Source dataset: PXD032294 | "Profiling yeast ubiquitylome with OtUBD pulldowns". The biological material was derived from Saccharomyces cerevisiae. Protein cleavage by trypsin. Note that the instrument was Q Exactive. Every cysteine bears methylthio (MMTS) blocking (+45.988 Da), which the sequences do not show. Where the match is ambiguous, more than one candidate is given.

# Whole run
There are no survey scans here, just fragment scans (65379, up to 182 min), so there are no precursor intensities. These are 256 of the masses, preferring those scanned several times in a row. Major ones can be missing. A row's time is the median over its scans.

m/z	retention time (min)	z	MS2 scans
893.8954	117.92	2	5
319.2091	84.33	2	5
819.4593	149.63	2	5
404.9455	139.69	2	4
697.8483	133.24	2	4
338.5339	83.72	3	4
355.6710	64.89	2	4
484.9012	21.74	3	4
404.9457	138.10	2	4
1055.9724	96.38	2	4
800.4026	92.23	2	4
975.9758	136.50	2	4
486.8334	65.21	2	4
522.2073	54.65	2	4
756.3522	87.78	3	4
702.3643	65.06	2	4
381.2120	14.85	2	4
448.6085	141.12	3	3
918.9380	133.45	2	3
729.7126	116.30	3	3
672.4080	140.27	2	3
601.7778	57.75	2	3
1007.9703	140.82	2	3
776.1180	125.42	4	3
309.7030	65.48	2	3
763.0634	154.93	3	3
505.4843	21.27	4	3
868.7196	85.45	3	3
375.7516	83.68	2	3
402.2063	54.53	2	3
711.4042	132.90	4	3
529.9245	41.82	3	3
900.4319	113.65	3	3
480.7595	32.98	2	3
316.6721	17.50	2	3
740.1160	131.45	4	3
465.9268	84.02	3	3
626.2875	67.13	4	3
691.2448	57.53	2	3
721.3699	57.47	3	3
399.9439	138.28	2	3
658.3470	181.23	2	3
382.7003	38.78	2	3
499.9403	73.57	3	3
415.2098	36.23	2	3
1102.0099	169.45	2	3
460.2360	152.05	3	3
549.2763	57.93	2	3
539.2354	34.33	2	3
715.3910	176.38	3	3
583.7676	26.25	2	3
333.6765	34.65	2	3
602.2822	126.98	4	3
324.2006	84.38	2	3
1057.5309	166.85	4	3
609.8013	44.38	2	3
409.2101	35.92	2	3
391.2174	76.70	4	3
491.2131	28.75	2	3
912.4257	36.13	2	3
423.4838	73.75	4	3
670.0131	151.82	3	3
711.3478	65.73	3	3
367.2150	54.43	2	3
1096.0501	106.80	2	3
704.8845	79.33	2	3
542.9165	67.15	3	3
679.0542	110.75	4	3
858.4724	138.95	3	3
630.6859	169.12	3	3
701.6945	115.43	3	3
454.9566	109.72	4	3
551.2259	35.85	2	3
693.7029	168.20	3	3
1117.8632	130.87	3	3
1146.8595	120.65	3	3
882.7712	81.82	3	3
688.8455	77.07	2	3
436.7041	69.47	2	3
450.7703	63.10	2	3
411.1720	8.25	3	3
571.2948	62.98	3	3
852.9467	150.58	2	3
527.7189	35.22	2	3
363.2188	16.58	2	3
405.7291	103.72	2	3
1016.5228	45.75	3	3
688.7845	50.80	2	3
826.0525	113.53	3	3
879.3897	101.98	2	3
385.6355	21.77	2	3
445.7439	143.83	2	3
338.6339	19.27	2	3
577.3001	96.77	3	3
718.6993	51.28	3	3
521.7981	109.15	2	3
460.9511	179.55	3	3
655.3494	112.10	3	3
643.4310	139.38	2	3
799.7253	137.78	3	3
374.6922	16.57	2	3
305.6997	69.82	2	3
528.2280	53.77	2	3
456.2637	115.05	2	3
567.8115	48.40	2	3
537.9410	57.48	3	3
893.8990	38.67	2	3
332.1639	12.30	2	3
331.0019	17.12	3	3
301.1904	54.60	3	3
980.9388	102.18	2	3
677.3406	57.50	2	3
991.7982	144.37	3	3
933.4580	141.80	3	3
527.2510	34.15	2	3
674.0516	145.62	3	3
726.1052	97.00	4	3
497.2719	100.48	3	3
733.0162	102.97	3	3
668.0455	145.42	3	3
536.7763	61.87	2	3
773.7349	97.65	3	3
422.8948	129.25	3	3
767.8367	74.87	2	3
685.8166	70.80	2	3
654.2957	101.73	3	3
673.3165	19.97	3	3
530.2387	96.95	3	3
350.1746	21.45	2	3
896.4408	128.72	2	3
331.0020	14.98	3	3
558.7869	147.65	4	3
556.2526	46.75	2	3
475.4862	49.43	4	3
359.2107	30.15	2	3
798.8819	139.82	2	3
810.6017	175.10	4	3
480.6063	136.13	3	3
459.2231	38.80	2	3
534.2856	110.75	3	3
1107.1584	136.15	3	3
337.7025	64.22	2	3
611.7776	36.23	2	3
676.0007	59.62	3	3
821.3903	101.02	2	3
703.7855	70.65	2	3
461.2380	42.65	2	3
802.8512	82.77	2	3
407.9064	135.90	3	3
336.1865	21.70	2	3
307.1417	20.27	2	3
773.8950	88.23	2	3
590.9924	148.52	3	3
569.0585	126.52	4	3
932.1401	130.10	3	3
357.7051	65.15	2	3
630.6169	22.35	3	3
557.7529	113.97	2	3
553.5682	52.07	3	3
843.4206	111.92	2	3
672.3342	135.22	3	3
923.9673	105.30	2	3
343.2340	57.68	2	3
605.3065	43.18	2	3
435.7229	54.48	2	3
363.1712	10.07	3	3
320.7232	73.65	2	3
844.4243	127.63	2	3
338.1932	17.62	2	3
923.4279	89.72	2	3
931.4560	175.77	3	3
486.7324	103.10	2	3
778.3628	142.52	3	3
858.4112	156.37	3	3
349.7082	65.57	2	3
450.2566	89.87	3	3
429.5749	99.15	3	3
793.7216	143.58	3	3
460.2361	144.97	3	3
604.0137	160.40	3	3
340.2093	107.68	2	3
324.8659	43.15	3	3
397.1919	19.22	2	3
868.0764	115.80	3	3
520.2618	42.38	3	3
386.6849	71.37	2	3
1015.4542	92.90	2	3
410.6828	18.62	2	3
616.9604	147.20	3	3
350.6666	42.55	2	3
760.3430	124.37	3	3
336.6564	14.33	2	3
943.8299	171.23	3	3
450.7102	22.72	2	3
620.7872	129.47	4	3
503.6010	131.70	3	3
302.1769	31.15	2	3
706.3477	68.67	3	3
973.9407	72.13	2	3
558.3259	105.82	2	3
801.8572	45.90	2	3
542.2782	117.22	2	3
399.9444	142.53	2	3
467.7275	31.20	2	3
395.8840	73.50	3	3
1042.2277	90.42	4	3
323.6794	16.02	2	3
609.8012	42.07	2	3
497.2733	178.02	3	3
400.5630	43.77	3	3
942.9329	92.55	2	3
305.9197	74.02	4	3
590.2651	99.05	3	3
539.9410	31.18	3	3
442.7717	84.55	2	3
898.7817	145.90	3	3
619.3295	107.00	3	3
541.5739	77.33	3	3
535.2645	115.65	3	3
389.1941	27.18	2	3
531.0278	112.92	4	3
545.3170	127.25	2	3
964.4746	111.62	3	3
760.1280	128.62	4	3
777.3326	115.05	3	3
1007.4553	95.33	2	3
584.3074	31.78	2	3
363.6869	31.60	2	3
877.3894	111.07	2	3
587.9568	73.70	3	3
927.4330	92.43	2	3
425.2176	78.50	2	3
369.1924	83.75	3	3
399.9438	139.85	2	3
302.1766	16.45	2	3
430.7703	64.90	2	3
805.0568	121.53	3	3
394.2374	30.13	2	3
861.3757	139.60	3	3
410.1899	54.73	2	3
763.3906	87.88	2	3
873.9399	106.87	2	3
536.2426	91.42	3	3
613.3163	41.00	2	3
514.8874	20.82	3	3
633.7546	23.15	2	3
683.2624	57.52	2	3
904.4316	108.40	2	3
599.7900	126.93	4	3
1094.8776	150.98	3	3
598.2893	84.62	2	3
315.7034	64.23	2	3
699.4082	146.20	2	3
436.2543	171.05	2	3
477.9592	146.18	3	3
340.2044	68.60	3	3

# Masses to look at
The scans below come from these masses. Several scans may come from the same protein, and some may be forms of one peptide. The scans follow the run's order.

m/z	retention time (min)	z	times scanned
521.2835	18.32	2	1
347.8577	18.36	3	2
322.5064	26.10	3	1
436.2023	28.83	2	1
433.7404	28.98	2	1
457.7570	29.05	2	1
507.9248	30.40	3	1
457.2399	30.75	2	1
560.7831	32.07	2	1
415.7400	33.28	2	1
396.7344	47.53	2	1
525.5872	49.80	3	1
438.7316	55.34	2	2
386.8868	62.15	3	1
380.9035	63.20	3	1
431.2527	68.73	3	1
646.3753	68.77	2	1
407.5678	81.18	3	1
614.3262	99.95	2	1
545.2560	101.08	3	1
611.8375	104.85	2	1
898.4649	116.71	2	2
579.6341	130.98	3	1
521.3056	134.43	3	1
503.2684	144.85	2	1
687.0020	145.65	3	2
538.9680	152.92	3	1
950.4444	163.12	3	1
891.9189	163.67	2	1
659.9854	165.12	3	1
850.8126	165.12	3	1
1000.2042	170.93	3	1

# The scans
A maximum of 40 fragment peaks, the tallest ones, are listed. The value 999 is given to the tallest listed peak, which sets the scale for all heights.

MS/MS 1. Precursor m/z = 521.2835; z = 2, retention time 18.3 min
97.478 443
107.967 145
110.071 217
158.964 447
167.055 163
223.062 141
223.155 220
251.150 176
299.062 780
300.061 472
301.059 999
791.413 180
Peak identities: [(110.071, "H immonium"), (223.155, "a2"), (251.150, "b2"), (791.413, "y6")]
Possible sequences:
* HLHQHIEK	low
From: Respiratory growth induced protein 1 (RGI1, P40043), if the peptide is right

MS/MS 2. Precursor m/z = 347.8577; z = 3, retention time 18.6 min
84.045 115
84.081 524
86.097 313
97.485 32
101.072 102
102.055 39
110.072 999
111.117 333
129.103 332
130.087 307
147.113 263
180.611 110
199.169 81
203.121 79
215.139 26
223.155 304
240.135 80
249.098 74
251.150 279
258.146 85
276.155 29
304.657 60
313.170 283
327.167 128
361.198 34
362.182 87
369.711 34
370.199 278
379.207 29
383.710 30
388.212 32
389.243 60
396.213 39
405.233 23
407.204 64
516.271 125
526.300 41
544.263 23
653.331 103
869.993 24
Peak identities: [(84.045, "E-H2O immonium"), (84.081, "K-NH3 immonium"), (86.097, "L/I immonium"), (101.072, "Q immonium"), (102.055, "E immonium"), (110.072, "H immonium"), (129.103, "y1-H2O"), (130.087, "y1-NH3"), (147.113, "y1"), (223.155, "a2"), (251.150, "b2"), (258.146, "y2-H2O"), (276.155, "y2"), (327.167, "b5++"), (370.199, "b3-H2O"), (383.710, "b6++"), (388.212, "b3"), (389.243, "y3"), (396.213, "y6++"), (516.271, "b4"), (526.300, "y4"), (653.331, "b5")]
Possible sequences:
* HLHQHIEK	very high
From: Respiratory growth induced protein 1 (RGI1, P40043)

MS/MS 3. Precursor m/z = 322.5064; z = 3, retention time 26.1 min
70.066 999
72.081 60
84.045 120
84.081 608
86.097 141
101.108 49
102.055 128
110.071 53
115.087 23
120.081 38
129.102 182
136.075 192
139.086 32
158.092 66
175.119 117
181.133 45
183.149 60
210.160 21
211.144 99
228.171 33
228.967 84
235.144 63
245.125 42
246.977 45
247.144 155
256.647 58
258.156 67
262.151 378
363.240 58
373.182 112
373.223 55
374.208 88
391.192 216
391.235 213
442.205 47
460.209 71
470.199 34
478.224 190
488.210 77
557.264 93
Peak identities: [(70.066, "P immonium"), (72.081, "V immonium"), (84.045, "E-H2O immonium"), (84.081, "K-NH3 immonium"), (101.108, "a1"), (102.055, "E immonium"), (136.075, "Y immonium"), (158.092, "y1-NH3"), (175.119, "y1"), (210.160, "b2-H2O"), (211.144, "b2-NH3"), (228.171, "b2"), (245.125, "y2-NH3"), (262.151, "y2"), (363.240, "a3"), (373.182, "y3-H2O"), (373.223, "b3-H2O"), (374.208, "b3-NH3"), (391.192, "y3"), (391.235, "b3"), (460.209, "y4-H2O"), (478.224, "y4"), (557.264, "y5-H2O")]
Possible sequences:
* KVYPSESR	very high
From: DNA-directed RNA polymerase I subunit RPA135 (RPA135, P22138)

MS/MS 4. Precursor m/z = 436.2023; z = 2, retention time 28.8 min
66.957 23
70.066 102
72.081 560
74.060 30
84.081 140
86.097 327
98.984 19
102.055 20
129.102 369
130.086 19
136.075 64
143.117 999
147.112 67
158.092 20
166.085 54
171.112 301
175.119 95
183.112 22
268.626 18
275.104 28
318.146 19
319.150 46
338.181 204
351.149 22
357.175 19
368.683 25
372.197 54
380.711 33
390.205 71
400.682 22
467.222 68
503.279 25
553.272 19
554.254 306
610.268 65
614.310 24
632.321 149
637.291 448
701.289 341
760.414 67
Peak identities: [(72.081, "V immonium"), (102.055, "E immonium"), (136.075, "Y immonium"), (143.117, "a2"), (158.092, "y1-NH3"), (171.112, "b2"), (175.119, "y1"), (268.626, "y4-H2O++"), (318.146, "b3"), (319.150, "y5-CH4SO++"), (338.181, "y2"), (351.149, "y5++"), (368.683, "y6-CH4SO++"), (400.682, "y6++"), (467.222, "y3"), (554.254, "y4"), (637.291, "y5-CH4SO"), (701.289, "y5")]
Possible sequences:
* AVM(ox)SEYR	very high
From: Ribosome-interacting GTPase 1 (RBG1, P39729)

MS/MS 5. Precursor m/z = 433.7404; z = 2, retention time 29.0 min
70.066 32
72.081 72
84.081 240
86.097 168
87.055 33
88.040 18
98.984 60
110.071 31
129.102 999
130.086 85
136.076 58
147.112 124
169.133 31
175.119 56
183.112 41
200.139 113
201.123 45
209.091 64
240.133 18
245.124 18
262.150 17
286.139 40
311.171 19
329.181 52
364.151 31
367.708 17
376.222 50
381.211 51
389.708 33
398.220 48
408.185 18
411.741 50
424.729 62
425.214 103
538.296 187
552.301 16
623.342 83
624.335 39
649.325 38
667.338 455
Peak identities: [(84.081, "K-NH3 immonium"), (86.097, "L/I immonium"), (136.076, "Y immonium"), (175.119, "y1"), (183.112, "b2-NH3"), (200.139, "b2"), (245.124, "y2-NH3"), (262.150, "y2"), (311.171, "b3-H2O"), (329.181, "b3"), (389.708, "y6-NH3++"), (398.220, "y6++"), (408.185, "y3-NH3"), (424.729, "prec-H2O++"), (425.214, "y3"), (538.296, "y4"), (649.325, "y5-H2O"), (667.338, "y5")]
Possible sequences:
* AKEIYSR	very high
From: V-type proton ATPase subunit D (VMA8, P32610)

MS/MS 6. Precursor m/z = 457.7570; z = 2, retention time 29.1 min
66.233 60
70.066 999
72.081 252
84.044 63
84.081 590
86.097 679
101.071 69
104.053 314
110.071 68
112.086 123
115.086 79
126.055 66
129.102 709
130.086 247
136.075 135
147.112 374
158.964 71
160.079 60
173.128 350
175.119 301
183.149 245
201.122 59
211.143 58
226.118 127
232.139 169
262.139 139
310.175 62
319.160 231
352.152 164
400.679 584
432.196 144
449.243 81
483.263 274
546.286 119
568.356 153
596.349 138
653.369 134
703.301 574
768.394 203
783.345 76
Peak identities: [(70.066, "P immonium"), (84.044, "Q-NH3 immonium"), (84.081, "K-NH3 immonium"), (86.097, "L/I immonium"), (101.071, "Q immonium"), (112.086, "R-NH3 immonium"), (129.102, "y1-H2O"), (130.086, "y1-NH3"), (147.112, "y1"), (262.139, "y2"), (319.160, "y3"), (449.243, "prec-NH3++"), (483.263, "b4"), (568.356, "a5"), (596.349, "b5"), (653.369, "b6"), (768.394, "b7")]
Possible sequences:
* RTPQIGDK	very high
From: DNA-directed RNA polymerase I subunit RPA135 (RPA135, P22138)

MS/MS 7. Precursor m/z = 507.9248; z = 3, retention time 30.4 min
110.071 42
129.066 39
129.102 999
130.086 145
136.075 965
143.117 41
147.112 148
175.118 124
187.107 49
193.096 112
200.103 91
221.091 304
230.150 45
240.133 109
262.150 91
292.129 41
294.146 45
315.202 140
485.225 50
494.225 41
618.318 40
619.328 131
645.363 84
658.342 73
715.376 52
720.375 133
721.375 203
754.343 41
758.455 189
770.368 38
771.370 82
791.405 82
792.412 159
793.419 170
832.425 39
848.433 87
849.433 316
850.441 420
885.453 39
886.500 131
Peak identities: [(129.102, "y1-H2O"), (130.086, "y1-NH3"), (147.112, "y1"), (230.150, "y2-CH4SO"), (240.133, "b2-NH3"), (294.146, "y2"), (494.225, "y4"), (658.342, "y6-CH4SO"), (832.425, "y7-H2O"), (850.441, "y7")]
Possible sequences:
* KQNETAKLDAEM(ox)K	high
From: V-type proton ATPase subunit D (VMA8, P32610)

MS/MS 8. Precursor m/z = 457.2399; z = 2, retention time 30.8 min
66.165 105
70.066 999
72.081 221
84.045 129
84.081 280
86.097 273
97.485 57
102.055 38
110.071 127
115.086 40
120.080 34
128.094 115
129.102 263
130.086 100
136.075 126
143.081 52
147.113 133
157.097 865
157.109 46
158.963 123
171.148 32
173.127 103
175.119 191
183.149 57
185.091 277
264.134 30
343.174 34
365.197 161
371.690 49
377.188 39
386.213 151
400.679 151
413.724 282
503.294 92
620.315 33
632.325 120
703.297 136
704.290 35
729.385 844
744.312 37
Peak identities: [(70.066, "P immonium"), (72.081, "V immonium"), (84.045, "E-H2O immonium"), (102.055, "E immonium"), (157.097, "a2"), (157.109, "y1-H2O"), (175.119, "y1"), (185.091, "b2"), (264.134, "b3-H2O"), (365.197, "y6++"), (413.724, "y7++"), (503.294, "y4"), (632.325, "y5"), (729.385, "y6")]
Possible sequences:
* SPPEQVTR	very high
From: AP-2 complex subunit beta (APL1, P27351)

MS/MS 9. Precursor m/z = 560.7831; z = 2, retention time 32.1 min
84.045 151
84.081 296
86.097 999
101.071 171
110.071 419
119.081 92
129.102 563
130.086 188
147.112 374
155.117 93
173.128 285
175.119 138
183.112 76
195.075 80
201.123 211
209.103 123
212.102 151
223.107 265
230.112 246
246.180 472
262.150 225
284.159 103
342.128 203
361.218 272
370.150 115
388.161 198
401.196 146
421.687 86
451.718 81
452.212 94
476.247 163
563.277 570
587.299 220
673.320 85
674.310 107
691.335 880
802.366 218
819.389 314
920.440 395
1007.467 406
Peak identities: [(84.045, "Q-NH3 immonium"), (86.097, "L/I immonium"), (101.071, "Q immonium"), (173.128, "a2"), (175.119, "y1"), (183.112, "b2-H2O"), (201.123, "b2"), (212.102, "int(TQ-H2O)"), (230.112, "int(TQ)"), (262.150, "y2"), (284.159, "b3-H2O"), (361.218, "y3"), (401.196, "y7-H2O++"), (451.718, "y8-H2O++"), (452.212, "y8-NH3++"), (476.247, "y4"), (563.277, "y5"), (673.320, "y6-H2O"), (674.310, "y6-NH3"), (691.335, "y6"), (802.366, "y7-NH3"), (819.389, "y7"), (920.440, "y8"), (1007.467, "y9")]
Possible sequences:
* ISTQQSDVSR	very high
From: DNA-directed RNA polymerase I subunit RPA135 (RPA135, P22138)

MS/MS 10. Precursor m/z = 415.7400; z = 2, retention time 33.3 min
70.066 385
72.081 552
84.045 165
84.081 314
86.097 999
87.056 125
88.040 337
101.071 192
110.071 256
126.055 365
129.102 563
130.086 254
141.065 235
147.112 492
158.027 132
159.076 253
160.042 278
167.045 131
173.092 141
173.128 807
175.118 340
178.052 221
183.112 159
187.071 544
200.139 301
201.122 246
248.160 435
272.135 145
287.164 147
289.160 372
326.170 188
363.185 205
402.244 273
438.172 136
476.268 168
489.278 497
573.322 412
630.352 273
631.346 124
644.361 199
Peak identities: [(86.097, "L/I immonium"), (87.056, "N immonium"), (88.040, "D immonium"), (173.128, "a2"), (175.118, "y1"), (183.112, "b2-H2O"), (201.122, "b2"), (272.135, "y2-NH3"), (289.160, "y2"), (402.244, "y3"), (630.352, "y5")]
Possible sequences:
* SLIDINR	low
From: ATP-dependent helicase ULS1 (ULS1, Q08562), if the peptide is right
Further peaks fit a co-eluting peptide: ADAPIDTK, 2+, precursor 415.72. Ions: y1 147.112, b2 187.071, y2 248.160, y3 363.185, y4 476.268, y5 573.322, y6 644.361

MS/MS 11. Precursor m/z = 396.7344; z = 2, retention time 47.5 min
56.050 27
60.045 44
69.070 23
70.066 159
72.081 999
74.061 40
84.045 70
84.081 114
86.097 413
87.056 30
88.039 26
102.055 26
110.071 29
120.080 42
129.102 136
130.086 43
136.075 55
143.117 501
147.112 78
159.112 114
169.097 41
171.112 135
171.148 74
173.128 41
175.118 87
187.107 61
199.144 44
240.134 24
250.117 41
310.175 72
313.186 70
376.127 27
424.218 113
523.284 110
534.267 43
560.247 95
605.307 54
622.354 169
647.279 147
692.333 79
Peak identities: [(72.081, "V immonium"), (84.081, "K-NH3 immonium"), (87.056, "N immonium"), (129.102, "y1-H2O"), (130.086, "y1-NH3"), (136.075, "Y immonium"), (143.117, "a2"), (147.112, "y1"), (171.112, "b2"), (171.148, "int(VV-CO)"), (199.144, "int(VV)"), (310.175, "y2"), (313.186, "int(VVN)"), (424.218, "y3"), (523.284, "y4"), (622.354, "y5")]
Possible sequences:
* AVVVNYK	very high
From: Uncharacterized vacuolar membrane protein YML018C (YML018C, Q03730)

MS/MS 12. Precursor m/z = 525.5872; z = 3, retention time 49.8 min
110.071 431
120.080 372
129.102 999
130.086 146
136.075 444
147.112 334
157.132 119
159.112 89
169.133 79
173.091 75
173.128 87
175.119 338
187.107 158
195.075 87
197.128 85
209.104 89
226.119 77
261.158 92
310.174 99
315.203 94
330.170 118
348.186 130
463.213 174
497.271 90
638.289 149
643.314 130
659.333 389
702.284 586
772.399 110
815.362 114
Peak identities: -
Possible sequences: unidentified

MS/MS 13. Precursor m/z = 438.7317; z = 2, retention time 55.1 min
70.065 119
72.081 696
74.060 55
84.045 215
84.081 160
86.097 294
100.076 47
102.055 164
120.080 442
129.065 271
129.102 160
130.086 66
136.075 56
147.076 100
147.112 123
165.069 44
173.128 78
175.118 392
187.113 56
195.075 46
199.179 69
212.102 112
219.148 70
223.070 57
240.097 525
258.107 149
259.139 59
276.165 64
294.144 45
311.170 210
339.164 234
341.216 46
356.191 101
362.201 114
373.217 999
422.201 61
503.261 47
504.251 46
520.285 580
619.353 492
Peak identities: [(70.065, "P immonium"), (72.081, "V immonium"), (74.060, "T immonium"), (84.045, "E-H2O immonium"), (102.055, "a1"), (120.080, "F immonium"), (175.118, "y1"), (240.097, "b2-H2O"), (258.107, "b2"), (259.139, "y2-NH3"), (276.165, "y2"), (339.164, "b3-H2O"), (356.191, "y3-NH3"), (373.217, "y3"), (503.261, "y4-NH3"), (520.285, "y4"), (619.353, "y5")]
Possible sequences:
* EQVFPTR	very high
From: V-type proton ATPase subunit D (VMA8, P32610)

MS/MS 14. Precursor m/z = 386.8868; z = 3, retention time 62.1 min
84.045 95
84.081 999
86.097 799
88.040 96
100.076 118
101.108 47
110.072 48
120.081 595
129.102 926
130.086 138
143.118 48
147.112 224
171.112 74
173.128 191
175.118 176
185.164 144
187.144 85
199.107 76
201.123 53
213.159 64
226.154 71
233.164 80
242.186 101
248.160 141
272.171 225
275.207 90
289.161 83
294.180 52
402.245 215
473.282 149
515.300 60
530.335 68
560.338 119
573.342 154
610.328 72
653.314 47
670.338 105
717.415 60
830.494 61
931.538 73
Peak identities: [(84.045, "E-H2O immonium"), (84.081, "K-NH3 immonium"), (86.097, "L/I immonium"), (88.040, "D immonium"), (101.108, "K immonium"), (175.118, "y1"), (289.161, "y2"), (402.245, "y3"), (473.282, "y4")]
Possible sequences:
* TEKVDLALNR	high
From: DNA-directed RNA polymerase I subunit RPA135 (RPA135, P22138)

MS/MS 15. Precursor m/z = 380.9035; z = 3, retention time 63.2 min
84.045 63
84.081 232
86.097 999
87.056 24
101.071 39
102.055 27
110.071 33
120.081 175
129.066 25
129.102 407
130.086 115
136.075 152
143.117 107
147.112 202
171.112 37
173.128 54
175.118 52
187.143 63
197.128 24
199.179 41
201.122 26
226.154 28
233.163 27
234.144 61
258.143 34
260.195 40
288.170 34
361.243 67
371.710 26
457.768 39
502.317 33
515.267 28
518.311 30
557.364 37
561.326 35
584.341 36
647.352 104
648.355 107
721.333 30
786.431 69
Peak identities: [(84.081, "K-NH3 immonium"), (86.097, "L/I immonium"), (87.056, "N immonium"), (129.102, "y1-H2O"), (130.086, "y1-NH3"), (147.112, "y1"), (173.128, "int(VT-CO)"), (197.128, "int(PV)"), (199.179, "a2"), (201.122, "int(VT)"), (260.195, "y2"), (361.243, "y3"), (457.768, "y8++"), (557.364, "y5"), (584.341, "b5"), (786.431, "y7")]
Possible sequences:
* ILKDNPVTLK	very high
From: YAP1-binding protein 2 (YBP2, P53169)

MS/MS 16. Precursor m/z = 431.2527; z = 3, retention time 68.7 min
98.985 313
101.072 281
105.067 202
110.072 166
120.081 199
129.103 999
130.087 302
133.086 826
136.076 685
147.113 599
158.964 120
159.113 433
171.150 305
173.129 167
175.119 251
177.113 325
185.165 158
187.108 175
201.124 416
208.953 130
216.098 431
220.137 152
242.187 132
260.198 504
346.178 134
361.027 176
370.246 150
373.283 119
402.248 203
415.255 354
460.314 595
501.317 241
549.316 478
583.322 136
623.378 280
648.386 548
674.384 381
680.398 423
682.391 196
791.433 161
Peak identities: [(101.072, "Q immonium"), (129.103, "y1-H2O"), (130.087, "y1-NH3"), (136.076, "Y immonium"), (147.113, "y1"), (177.113, "b4-NH3++"), (242.187, "b2"), (260.198, "y2"), (370.246, "b4"), (373.283, "y3"), (460.314, "y4"), (623.378, "y5"), (680.398, "y6"), (791.433, "y7-NH3")]
Possible sequences:
* LKGANQGYSLLK	high
From: V-type proton ATPase subunit D (VMA8, P32610)

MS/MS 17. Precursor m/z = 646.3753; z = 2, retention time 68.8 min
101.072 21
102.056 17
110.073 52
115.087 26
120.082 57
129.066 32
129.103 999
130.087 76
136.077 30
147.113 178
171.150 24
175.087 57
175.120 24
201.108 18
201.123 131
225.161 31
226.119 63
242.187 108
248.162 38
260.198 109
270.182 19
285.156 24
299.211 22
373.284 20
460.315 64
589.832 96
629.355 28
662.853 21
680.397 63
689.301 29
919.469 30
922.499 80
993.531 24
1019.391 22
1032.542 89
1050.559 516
The same neutral mass as scan 16, at another charge and at about the same time. The peaks in common include that scan's b2, y1, y2, y3, y4 and y6.
Peak identities: [(101.072, "Q immonium"), (129.066, "int(GA)"), (129.103, "y1-H2O"), (130.087, "y1-NH3"), (136.077, "Y immonium"), (147.113, "y1"), (201.123, "int(SL)"), (225.161, "b2-NH3"), (242.187, "b2"), (260.198, "y2"), (299.211, "b3"), (373.284, "y3"), (460.315, "y4"), (589.832, "y11++"), (680.397, "y6"), (919.469, "b9"), (922.499, "y8"), (993.531, "y9"), (1032.542, "b10"), (1050.559, "y10")]
Possible sequences:
* LKGANQGYSLLK	high
From: V-type proton ATPase subunit D (VMA8, P32610)

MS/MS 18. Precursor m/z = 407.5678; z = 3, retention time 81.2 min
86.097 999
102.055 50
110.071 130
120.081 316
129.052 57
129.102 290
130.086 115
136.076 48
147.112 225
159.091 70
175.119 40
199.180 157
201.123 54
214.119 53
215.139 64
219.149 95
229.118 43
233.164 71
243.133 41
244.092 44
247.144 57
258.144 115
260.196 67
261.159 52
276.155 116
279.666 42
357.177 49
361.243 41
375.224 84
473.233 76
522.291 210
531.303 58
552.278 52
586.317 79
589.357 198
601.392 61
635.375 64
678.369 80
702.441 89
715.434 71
Peak identities: [(86.097, "L/I immonium"), (102.055, "E immonium"), (120.081, "F immonium"), (129.102, "y1-H2O"), (130.086, "y1-NH3"), (147.112, "y1"), (201.123, "int(VE-CO)"), (215.139, "int(EL-CO)"), (219.149, "int(FV-CO)"), (229.118, "int(VE)"), (233.164, "int(IF-CO)"), (243.133, "int(EL)"), (244.092, "int(NE)"), (247.144, "int(FV)"), (258.144, "y2-H2O"), (261.159, "int(IF)"), (276.155, "y2"), (357.177, "int(NEL)"), (375.224, "y3"), (473.233, "b4"), (522.291, "y4"), (586.317, "b5"), (635.375, "y5")]
Possible sequences:
* TKNELIFVEK	very high
From: Uncharacterized oxidoreductase YNL181W (PBR1, P53878)

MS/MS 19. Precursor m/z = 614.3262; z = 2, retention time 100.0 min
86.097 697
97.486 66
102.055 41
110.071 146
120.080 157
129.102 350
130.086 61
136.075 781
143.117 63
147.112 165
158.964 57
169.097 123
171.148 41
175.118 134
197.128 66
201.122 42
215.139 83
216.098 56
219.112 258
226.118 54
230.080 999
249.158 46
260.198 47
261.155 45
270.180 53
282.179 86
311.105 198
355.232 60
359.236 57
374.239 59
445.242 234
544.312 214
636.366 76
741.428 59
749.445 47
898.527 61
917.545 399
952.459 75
Peak identities: [(86.097, "L/I immonium"), (129.102, "y1-H2O"), (130.086, "y1-NH3"), (136.075, "Y immonium"), (147.112, "y1"), (169.097, "int(PA)"), (261.155, "y2"), (282.179, "int(PAI)"), (311.105, "b2"), (374.239, "y3"), (445.242, "int(PAIY)"), (544.312, "int(PAIYV)"), (636.366, "y5"), (749.445, "y6"), (917.545, "y8")]
Possible sequences:
* YM(ox)PAIYVLNK	very high
From: Ribosome-interacting GTPase 1 (RBG1, P39729)

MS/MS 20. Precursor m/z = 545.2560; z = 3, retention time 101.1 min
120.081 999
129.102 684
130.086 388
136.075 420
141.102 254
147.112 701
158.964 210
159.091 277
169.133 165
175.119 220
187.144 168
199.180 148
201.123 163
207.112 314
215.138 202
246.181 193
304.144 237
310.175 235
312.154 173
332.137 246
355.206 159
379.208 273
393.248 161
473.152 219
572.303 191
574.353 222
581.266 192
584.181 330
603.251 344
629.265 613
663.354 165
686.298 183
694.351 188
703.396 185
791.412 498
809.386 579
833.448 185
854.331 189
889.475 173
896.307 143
Peak identities: [(120.081, "F immonium"), (175.119, "y1"), (312.154, "int(PVD)"), (379.208, "y3"), (581.266, "y5"), (629.265, "b5"), (694.351, "y6")]
Possible sequences:
* HFSEQPVDISDFGR	high
From: ATP-dependent helicase ULS1 (ULS1, Q08562)

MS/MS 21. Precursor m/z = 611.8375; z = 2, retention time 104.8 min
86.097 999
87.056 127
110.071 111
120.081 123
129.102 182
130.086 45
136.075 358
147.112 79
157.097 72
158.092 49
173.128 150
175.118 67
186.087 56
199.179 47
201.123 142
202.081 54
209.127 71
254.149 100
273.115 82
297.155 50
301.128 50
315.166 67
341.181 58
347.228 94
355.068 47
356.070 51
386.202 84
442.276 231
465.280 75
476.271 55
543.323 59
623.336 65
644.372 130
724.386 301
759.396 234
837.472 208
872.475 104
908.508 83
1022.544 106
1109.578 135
Peak identities: [(86.097, "L/I immonium"), (87.056, "N immonium"), (120.081, "F immonium"), (129.102, "y1-H2O"), (130.086, "y1-NH3"), (147.112, "y1"), (158.092, "int(NA-CO)"), (173.128, "a2"), (186.087, "int(NA)"), (201.123, "b2"), (202.081, "int(SN)"), (297.155, "b3-H2O"), (315.166, "b3"), (347.228, "y3"), (386.202, "b4"), (476.271, "y4"), (623.336, "y5"), (724.386, "y6"), (837.472, "y7"), (908.508, "y8"), (1022.544, "y9"), (1109.578, "y10")]
Possible sequences:
* ISNAITFESLK	very high
From: AP-2 complex subunit beta (APL1, P27351)

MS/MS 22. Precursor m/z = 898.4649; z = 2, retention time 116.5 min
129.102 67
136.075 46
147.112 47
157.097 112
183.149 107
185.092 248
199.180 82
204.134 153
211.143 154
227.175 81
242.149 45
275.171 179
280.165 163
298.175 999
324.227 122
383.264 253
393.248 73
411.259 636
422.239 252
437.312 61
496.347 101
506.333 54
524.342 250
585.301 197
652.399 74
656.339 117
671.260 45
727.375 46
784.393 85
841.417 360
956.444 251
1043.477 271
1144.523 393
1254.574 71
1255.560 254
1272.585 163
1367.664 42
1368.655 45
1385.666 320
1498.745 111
Peak identities: -
Possible sequences: no reliable match

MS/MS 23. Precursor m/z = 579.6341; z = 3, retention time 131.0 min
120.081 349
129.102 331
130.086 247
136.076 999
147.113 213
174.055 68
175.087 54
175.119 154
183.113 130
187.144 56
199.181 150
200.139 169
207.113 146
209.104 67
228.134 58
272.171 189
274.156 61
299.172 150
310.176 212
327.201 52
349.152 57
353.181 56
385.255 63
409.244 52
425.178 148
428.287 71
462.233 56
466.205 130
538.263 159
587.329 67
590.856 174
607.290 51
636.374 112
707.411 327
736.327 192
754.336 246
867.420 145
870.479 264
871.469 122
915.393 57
Peak identities: [(129.102, "y1-H2O"), (130.086, "y1-NH3"), (136.076, "Y immonium"), (147.113, "y1"), (200.139, "int(NL-CO)"), (209.104, "b2"), (228.134, "int(NL)"), (299.172, "int(ANL)"), (310.176, "y2"), (327.201, "int(NLV)"), (349.152, "int(YAN)"), (409.244, "y3"), (425.178, "b4"), (462.233, "int(LYAN)"), (538.263, "b5"), (636.374, "y5"), (707.411, "y6"), (736.327, "b7-H2O"), (754.336, "b7"), (867.420, "b8"), (870.479, "y7")]
Possible sequences:
* AHSEISELYANLVYK	very high
From: U3 small nucleolar RNA-associated protein MPP10 (MPP10, P47083)

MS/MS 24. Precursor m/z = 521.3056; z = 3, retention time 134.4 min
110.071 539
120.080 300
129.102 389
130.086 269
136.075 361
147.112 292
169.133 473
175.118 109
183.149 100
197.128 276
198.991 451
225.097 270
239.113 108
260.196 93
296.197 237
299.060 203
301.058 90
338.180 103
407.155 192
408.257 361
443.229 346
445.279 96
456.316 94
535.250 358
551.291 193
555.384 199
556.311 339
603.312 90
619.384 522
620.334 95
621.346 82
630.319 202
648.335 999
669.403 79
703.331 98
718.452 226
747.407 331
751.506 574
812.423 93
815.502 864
Peak identities: [(129.102, "y1-H2O"), (130.086, "y1-NH3"), (136.075, "Y immonium"), (147.112, "y1"), (169.133, "int(VP-CO)"), (197.128, "int(VP)"), (260.196, "y2"), (296.197, "int(VPV)"), (407.155, "int(NEY)"), (408.257, "y7++"), (443.229, "int(PVVM(ox))"), (456.316, "y4-CH4SO"), (535.250, "b4"), (555.384, "y5-CH4SO"), (619.384, "y5"), (630.319, "b5-H2O"), (648.335, "b5"), (669.403, "int(PVVM(ox)IL)"), (718.452, "y6"), (747.407, "b6"), (751.506, "y7-CH4SO"), (815.502, "y7")]
Possible sequences:
* KNEYLVPVVM(ox)ILK	very high
From: DNA-directed RNA polymerase I subunit RPA135 (RPA135, P22138)

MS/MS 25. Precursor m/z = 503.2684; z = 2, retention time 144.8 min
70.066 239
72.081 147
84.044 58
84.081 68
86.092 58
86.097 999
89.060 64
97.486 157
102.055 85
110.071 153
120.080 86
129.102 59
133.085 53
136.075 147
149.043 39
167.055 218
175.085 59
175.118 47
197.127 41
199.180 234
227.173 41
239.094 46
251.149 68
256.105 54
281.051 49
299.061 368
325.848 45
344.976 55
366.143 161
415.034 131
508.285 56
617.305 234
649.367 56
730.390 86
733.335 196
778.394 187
Peak identities: [(84.044, "E-H2O immonium"), (84.081, "K-NH3 immonium"), (86.097, "L/I immonium"), (102.055, "E immonium"), (129.102, "y1-H2O"), (617.305, "b5"), (649.367, "y5"), (778.394, "y6")]
Possible sequences:
* INELM(ox)ELK	very low
From: GTPase-activating protein GYP7 (GYP7, P48365), if the peptide is right

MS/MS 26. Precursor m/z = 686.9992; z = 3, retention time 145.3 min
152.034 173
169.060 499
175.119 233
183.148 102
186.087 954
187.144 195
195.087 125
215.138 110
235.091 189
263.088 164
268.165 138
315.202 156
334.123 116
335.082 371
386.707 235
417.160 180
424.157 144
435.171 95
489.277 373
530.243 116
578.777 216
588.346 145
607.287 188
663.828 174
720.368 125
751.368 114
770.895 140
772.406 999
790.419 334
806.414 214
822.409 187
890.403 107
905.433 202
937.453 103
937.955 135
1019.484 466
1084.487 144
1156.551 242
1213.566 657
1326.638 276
Peak identities: -
Possible sequences: not identified

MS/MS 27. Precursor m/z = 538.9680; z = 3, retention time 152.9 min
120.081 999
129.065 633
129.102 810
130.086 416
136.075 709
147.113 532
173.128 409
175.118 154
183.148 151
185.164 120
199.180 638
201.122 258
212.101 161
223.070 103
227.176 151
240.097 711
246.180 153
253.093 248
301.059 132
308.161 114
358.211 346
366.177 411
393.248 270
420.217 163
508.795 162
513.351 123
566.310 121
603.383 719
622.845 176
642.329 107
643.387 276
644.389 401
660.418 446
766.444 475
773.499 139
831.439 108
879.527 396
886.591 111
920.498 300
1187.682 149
Peak identities: [(120.081, "F immonium"), (129.102, "y1-H2O"), (130.086, "y1-NH3"), (136.075, "Y immonium"), (147.113, "y1"), (199.180, "int(IL-CO)"), (227.176, "int(IL)"), (240.097, "b2-H2O"), (246.180, "y2"), (253.093, "int(DH)"), (358.211, "int(PLF)"), (366.177, "int(LDH)"), (393.248, "y3"), (508.795, "y8++"), (566.310, "y9++"), (603.383, "y5"), (622.845, "y10++"), (766.444, "y6"), (831.439, "b7-H2O"), (879.527, "y7")]
Possible sequences:
* EQILDHLYPLFVK	very high
From: Putative transcription factor PHD1 (PHD1, P36093)

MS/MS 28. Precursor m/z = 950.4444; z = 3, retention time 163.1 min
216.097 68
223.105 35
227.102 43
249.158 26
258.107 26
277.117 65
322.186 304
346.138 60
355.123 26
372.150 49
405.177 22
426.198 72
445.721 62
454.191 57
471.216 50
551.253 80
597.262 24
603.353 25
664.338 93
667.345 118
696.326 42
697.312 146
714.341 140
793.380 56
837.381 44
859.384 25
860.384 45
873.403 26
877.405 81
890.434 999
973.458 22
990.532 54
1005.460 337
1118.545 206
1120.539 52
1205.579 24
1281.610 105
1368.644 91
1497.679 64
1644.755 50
Peak identities: [(216.097, "int(SQ)"), (227.102, "int(PE)"), (258.107, "b2"), (277.117, "int(FE)"), (322.186, "y2"), (355.123, "b3-NH3"), (372.150, "b3"), (405.177, "int(QFE)"), (445.721, "y7++"), (454.191, "b4-NH3"), (471.216, "b4"), (551.253, "y4"), (597.262, "b6-H2O"), (664.338, "y5"), (696.326, "b7-H2O"), (697.312, "b7-NH3"), (714.341, "b7"), (793.380, "y6"), (859.384, "b8-H2O"), (860.384, "b8-NH3"), (873.403, "y7-NH3"), (877.405, "b8"), (890.434, "y7"), (973.458, "b9-NH3"), (1005.460, "y8"), (1118.545, "y9"), (1205.579, "b11"), (1281.610, "y10"), (1368.644, "y11"), (1497.679, "y12"), (1644.755, "y13")]
Possible sequences:
* QENVSGVYLSQFESYIDPEINDFR	very high
From: V-type proton ATPase subunit D (VMA8, P32610)

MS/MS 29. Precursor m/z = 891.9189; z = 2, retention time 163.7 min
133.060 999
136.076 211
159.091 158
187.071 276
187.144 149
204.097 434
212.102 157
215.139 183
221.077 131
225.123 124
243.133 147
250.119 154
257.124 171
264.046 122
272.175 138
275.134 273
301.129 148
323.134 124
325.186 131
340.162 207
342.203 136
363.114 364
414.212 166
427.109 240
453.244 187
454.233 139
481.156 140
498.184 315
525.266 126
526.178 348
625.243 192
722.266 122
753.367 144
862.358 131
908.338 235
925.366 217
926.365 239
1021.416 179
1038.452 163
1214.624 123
Peak identities: [(133.060, "y1"), (136.076, "Y immonium"), (159.091, "W immonium"), (187.071, "y2-NH3"), (187.144, "int(TI-CO)"), (204.097, "y2"), (215.139, "int(TI)"), (221.077, "a2"), (257.124, "y3-H2O"), (264.046, "int(CN)"), (275.134, "y3"), (301.129, "int(NW)"), (363.114, "b3"), (414.212, "int(NWI)"), (427.109, "int(CNY)"), (498.184, "a4"), (526.178, "b4"), (625.243, "b5"), (722.266, "b6-NH3"), (908.338, "b7-NH3"), (925.366, "b7"), (926.365, "b7 13C"), (1021.416, "b8-NH3"), (1038.452, "b8")]
Possible sequences:
* VCNYVNWIQQTIAAN	very high
From: Trypsin (P00761, Sus scrofa), a common contaminant

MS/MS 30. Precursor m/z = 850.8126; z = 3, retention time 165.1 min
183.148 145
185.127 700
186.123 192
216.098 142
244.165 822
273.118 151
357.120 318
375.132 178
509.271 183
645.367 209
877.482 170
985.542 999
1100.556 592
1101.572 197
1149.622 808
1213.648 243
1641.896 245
Peak identities: [(185.127, "b2"), (216.098, "int(SQ)"), (244.165, "y2"), (273.118, "int(SQG)"), (645.367, "y6"), (877.482, "y15++"), (1149.622, "y10")]
Possible sequences:
* LASQGINLLYSLKPLFFSSNLPK	low
From: Protein CSF1 (CSF1, Q12150), if the peptide is right

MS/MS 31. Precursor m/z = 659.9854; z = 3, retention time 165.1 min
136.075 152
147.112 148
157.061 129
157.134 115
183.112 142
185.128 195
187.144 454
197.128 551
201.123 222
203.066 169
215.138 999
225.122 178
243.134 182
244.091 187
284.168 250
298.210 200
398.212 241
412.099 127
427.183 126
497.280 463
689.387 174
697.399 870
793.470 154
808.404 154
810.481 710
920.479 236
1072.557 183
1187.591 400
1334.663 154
Peak identities: [(147.112, "y1"), (183.112, "int(LS-H2O)"), (201.123, "int(LS)"), (203.066, "int(SD)"), (215.138, "a2"), (225.122, "b2-H2O"), (243.134, "b2"), (244.091, "int(DQ)"), (284.168, "y2"), (398.212, "y3"), (412.099, "int(FDC)"), (427.183, "b4-H2O"), (497.280, "y4"), (697.399, "y6"), (810.481, "y7"), (1072.557, "y9"), (1187.591, "y10"), (1334.663, "y11")]
Possible sequences:
* ELSDQAFDCIISLVNHK	very high
From: AP-2 complex subunit beta (APL1, P27351)

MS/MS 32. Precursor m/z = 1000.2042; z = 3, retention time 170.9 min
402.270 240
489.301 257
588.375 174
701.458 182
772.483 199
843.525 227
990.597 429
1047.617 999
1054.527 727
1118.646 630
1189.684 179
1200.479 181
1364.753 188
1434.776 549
Peak identities: [(402.270, "y4"), (489.301, "y5"), (588.375, "y6"), (701.458, "y7"), (772.483, "y8"), (843.525, "y9"), (990.597, "y10"), (1047.617, "y11"), (1054.527, "b9"), (1118.646, "y12"), (1189.684, "y13"), (1434.776, "y16")]
Possible sequences:
* LHIVSENNFPTAAGLASSAAGFAALVSAIAK	high
From: Diphosphomevalonate decarboxylase (MVD1, P32377)

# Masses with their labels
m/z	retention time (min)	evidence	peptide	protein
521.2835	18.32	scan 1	HLHQHIEK (uncertain)	RGI1, if the peptide is right
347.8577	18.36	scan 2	HLHQHIEK	RGI1
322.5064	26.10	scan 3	KVYPSESR	RPA135
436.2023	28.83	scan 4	AVM(ox)SEYR	RBG1
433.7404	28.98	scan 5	AKEIYSR	VMA8
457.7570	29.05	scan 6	RTPQIGDK	RPA135
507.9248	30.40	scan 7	KQNETAKLDAEM(ox)K	VMA8
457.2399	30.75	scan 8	SPPEQVTR	APL1
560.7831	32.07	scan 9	ISTQQSDVSR	RPA135
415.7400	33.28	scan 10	SLIDINR (only a guess)	ULS1, if the peptide is right
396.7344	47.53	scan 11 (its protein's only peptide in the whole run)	AVVVNYK	YML018C (rests on one peptide)
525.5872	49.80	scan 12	not assigned	-
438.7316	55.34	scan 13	EQVFPTR	VMA8
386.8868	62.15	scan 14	TEKVDLALNR	RPA135
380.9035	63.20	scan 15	ILKDNPVTLK	YBP2
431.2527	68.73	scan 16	LKGANQGYSLLK	VMA8
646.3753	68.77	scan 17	LKGANQGYSLLK	VMA8
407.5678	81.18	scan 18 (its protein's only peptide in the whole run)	TKNELIFVEK	PBR1 (rests on one peptide)
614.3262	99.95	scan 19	YM(ox)PAIYVLNK	RBG1
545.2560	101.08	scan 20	HFSEQPVDISDFGR	ULS1
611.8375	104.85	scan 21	ISNAITFESLK	APL1
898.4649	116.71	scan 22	not assigned	-
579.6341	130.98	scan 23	AHSEISELYANLVYK	MPP10
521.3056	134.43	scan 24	KNEYLVPVVM(ox)ILK	RPA135
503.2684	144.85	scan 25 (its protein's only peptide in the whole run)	INELM(ox)ELK (only a guess)	GYP7, if the peptide is right (rests on one peptide)
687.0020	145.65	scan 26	not assigned	-
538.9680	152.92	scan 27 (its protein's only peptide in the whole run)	EQILDHLYPLFVK	PHD1 (rests on one peptide)
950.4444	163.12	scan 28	QENVSGVYLSQFESYIDPEINDFR	VMA8
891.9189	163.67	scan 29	VCNYVNWIQQTIAAN	Trypsin (P00761) of Sus scrofa, a contaminant
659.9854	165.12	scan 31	ELSDQAFDCIISLVNHK	APL1
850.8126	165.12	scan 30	LASQGINLLYSLKPLFFSSNLPK (uncertain)	CSF1, if the peptide is right
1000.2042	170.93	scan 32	LHIVSENNFPTAAGLASSAAGFAALVSAIAK	MVD1

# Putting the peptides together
- Scans 3, 6, 9, 14 and 24: 5 peptides of DNA-directed RNA polymerase I subunit RPA135 (RPA135, P22138). These scans cover residues 120-127, 266-278, 551-560, 806-815 and 909-916 of its 1203 residues.
- Scans 4 and 19: 2 peptides of Ribosome-interacting GTPase 1 (RBG1, P39729). These scans cover residues 208-214 and 242-251 of its 369 residues.
- Scans 5, 7, 13, 16, 17 and 28: 5 peptides of V-type proton ATPase subunit D (VMA8, P32610). These scans cover residues 6-12, 22-33, 98-121, 135-141 and 210-222 of its 256 residues.
- Scans 8, 21 and 31: 3 peptides of AP-2 complex subunit beta (APL1, P27351). These scans cover residues 124-148 and 548-558 of its 700 residues.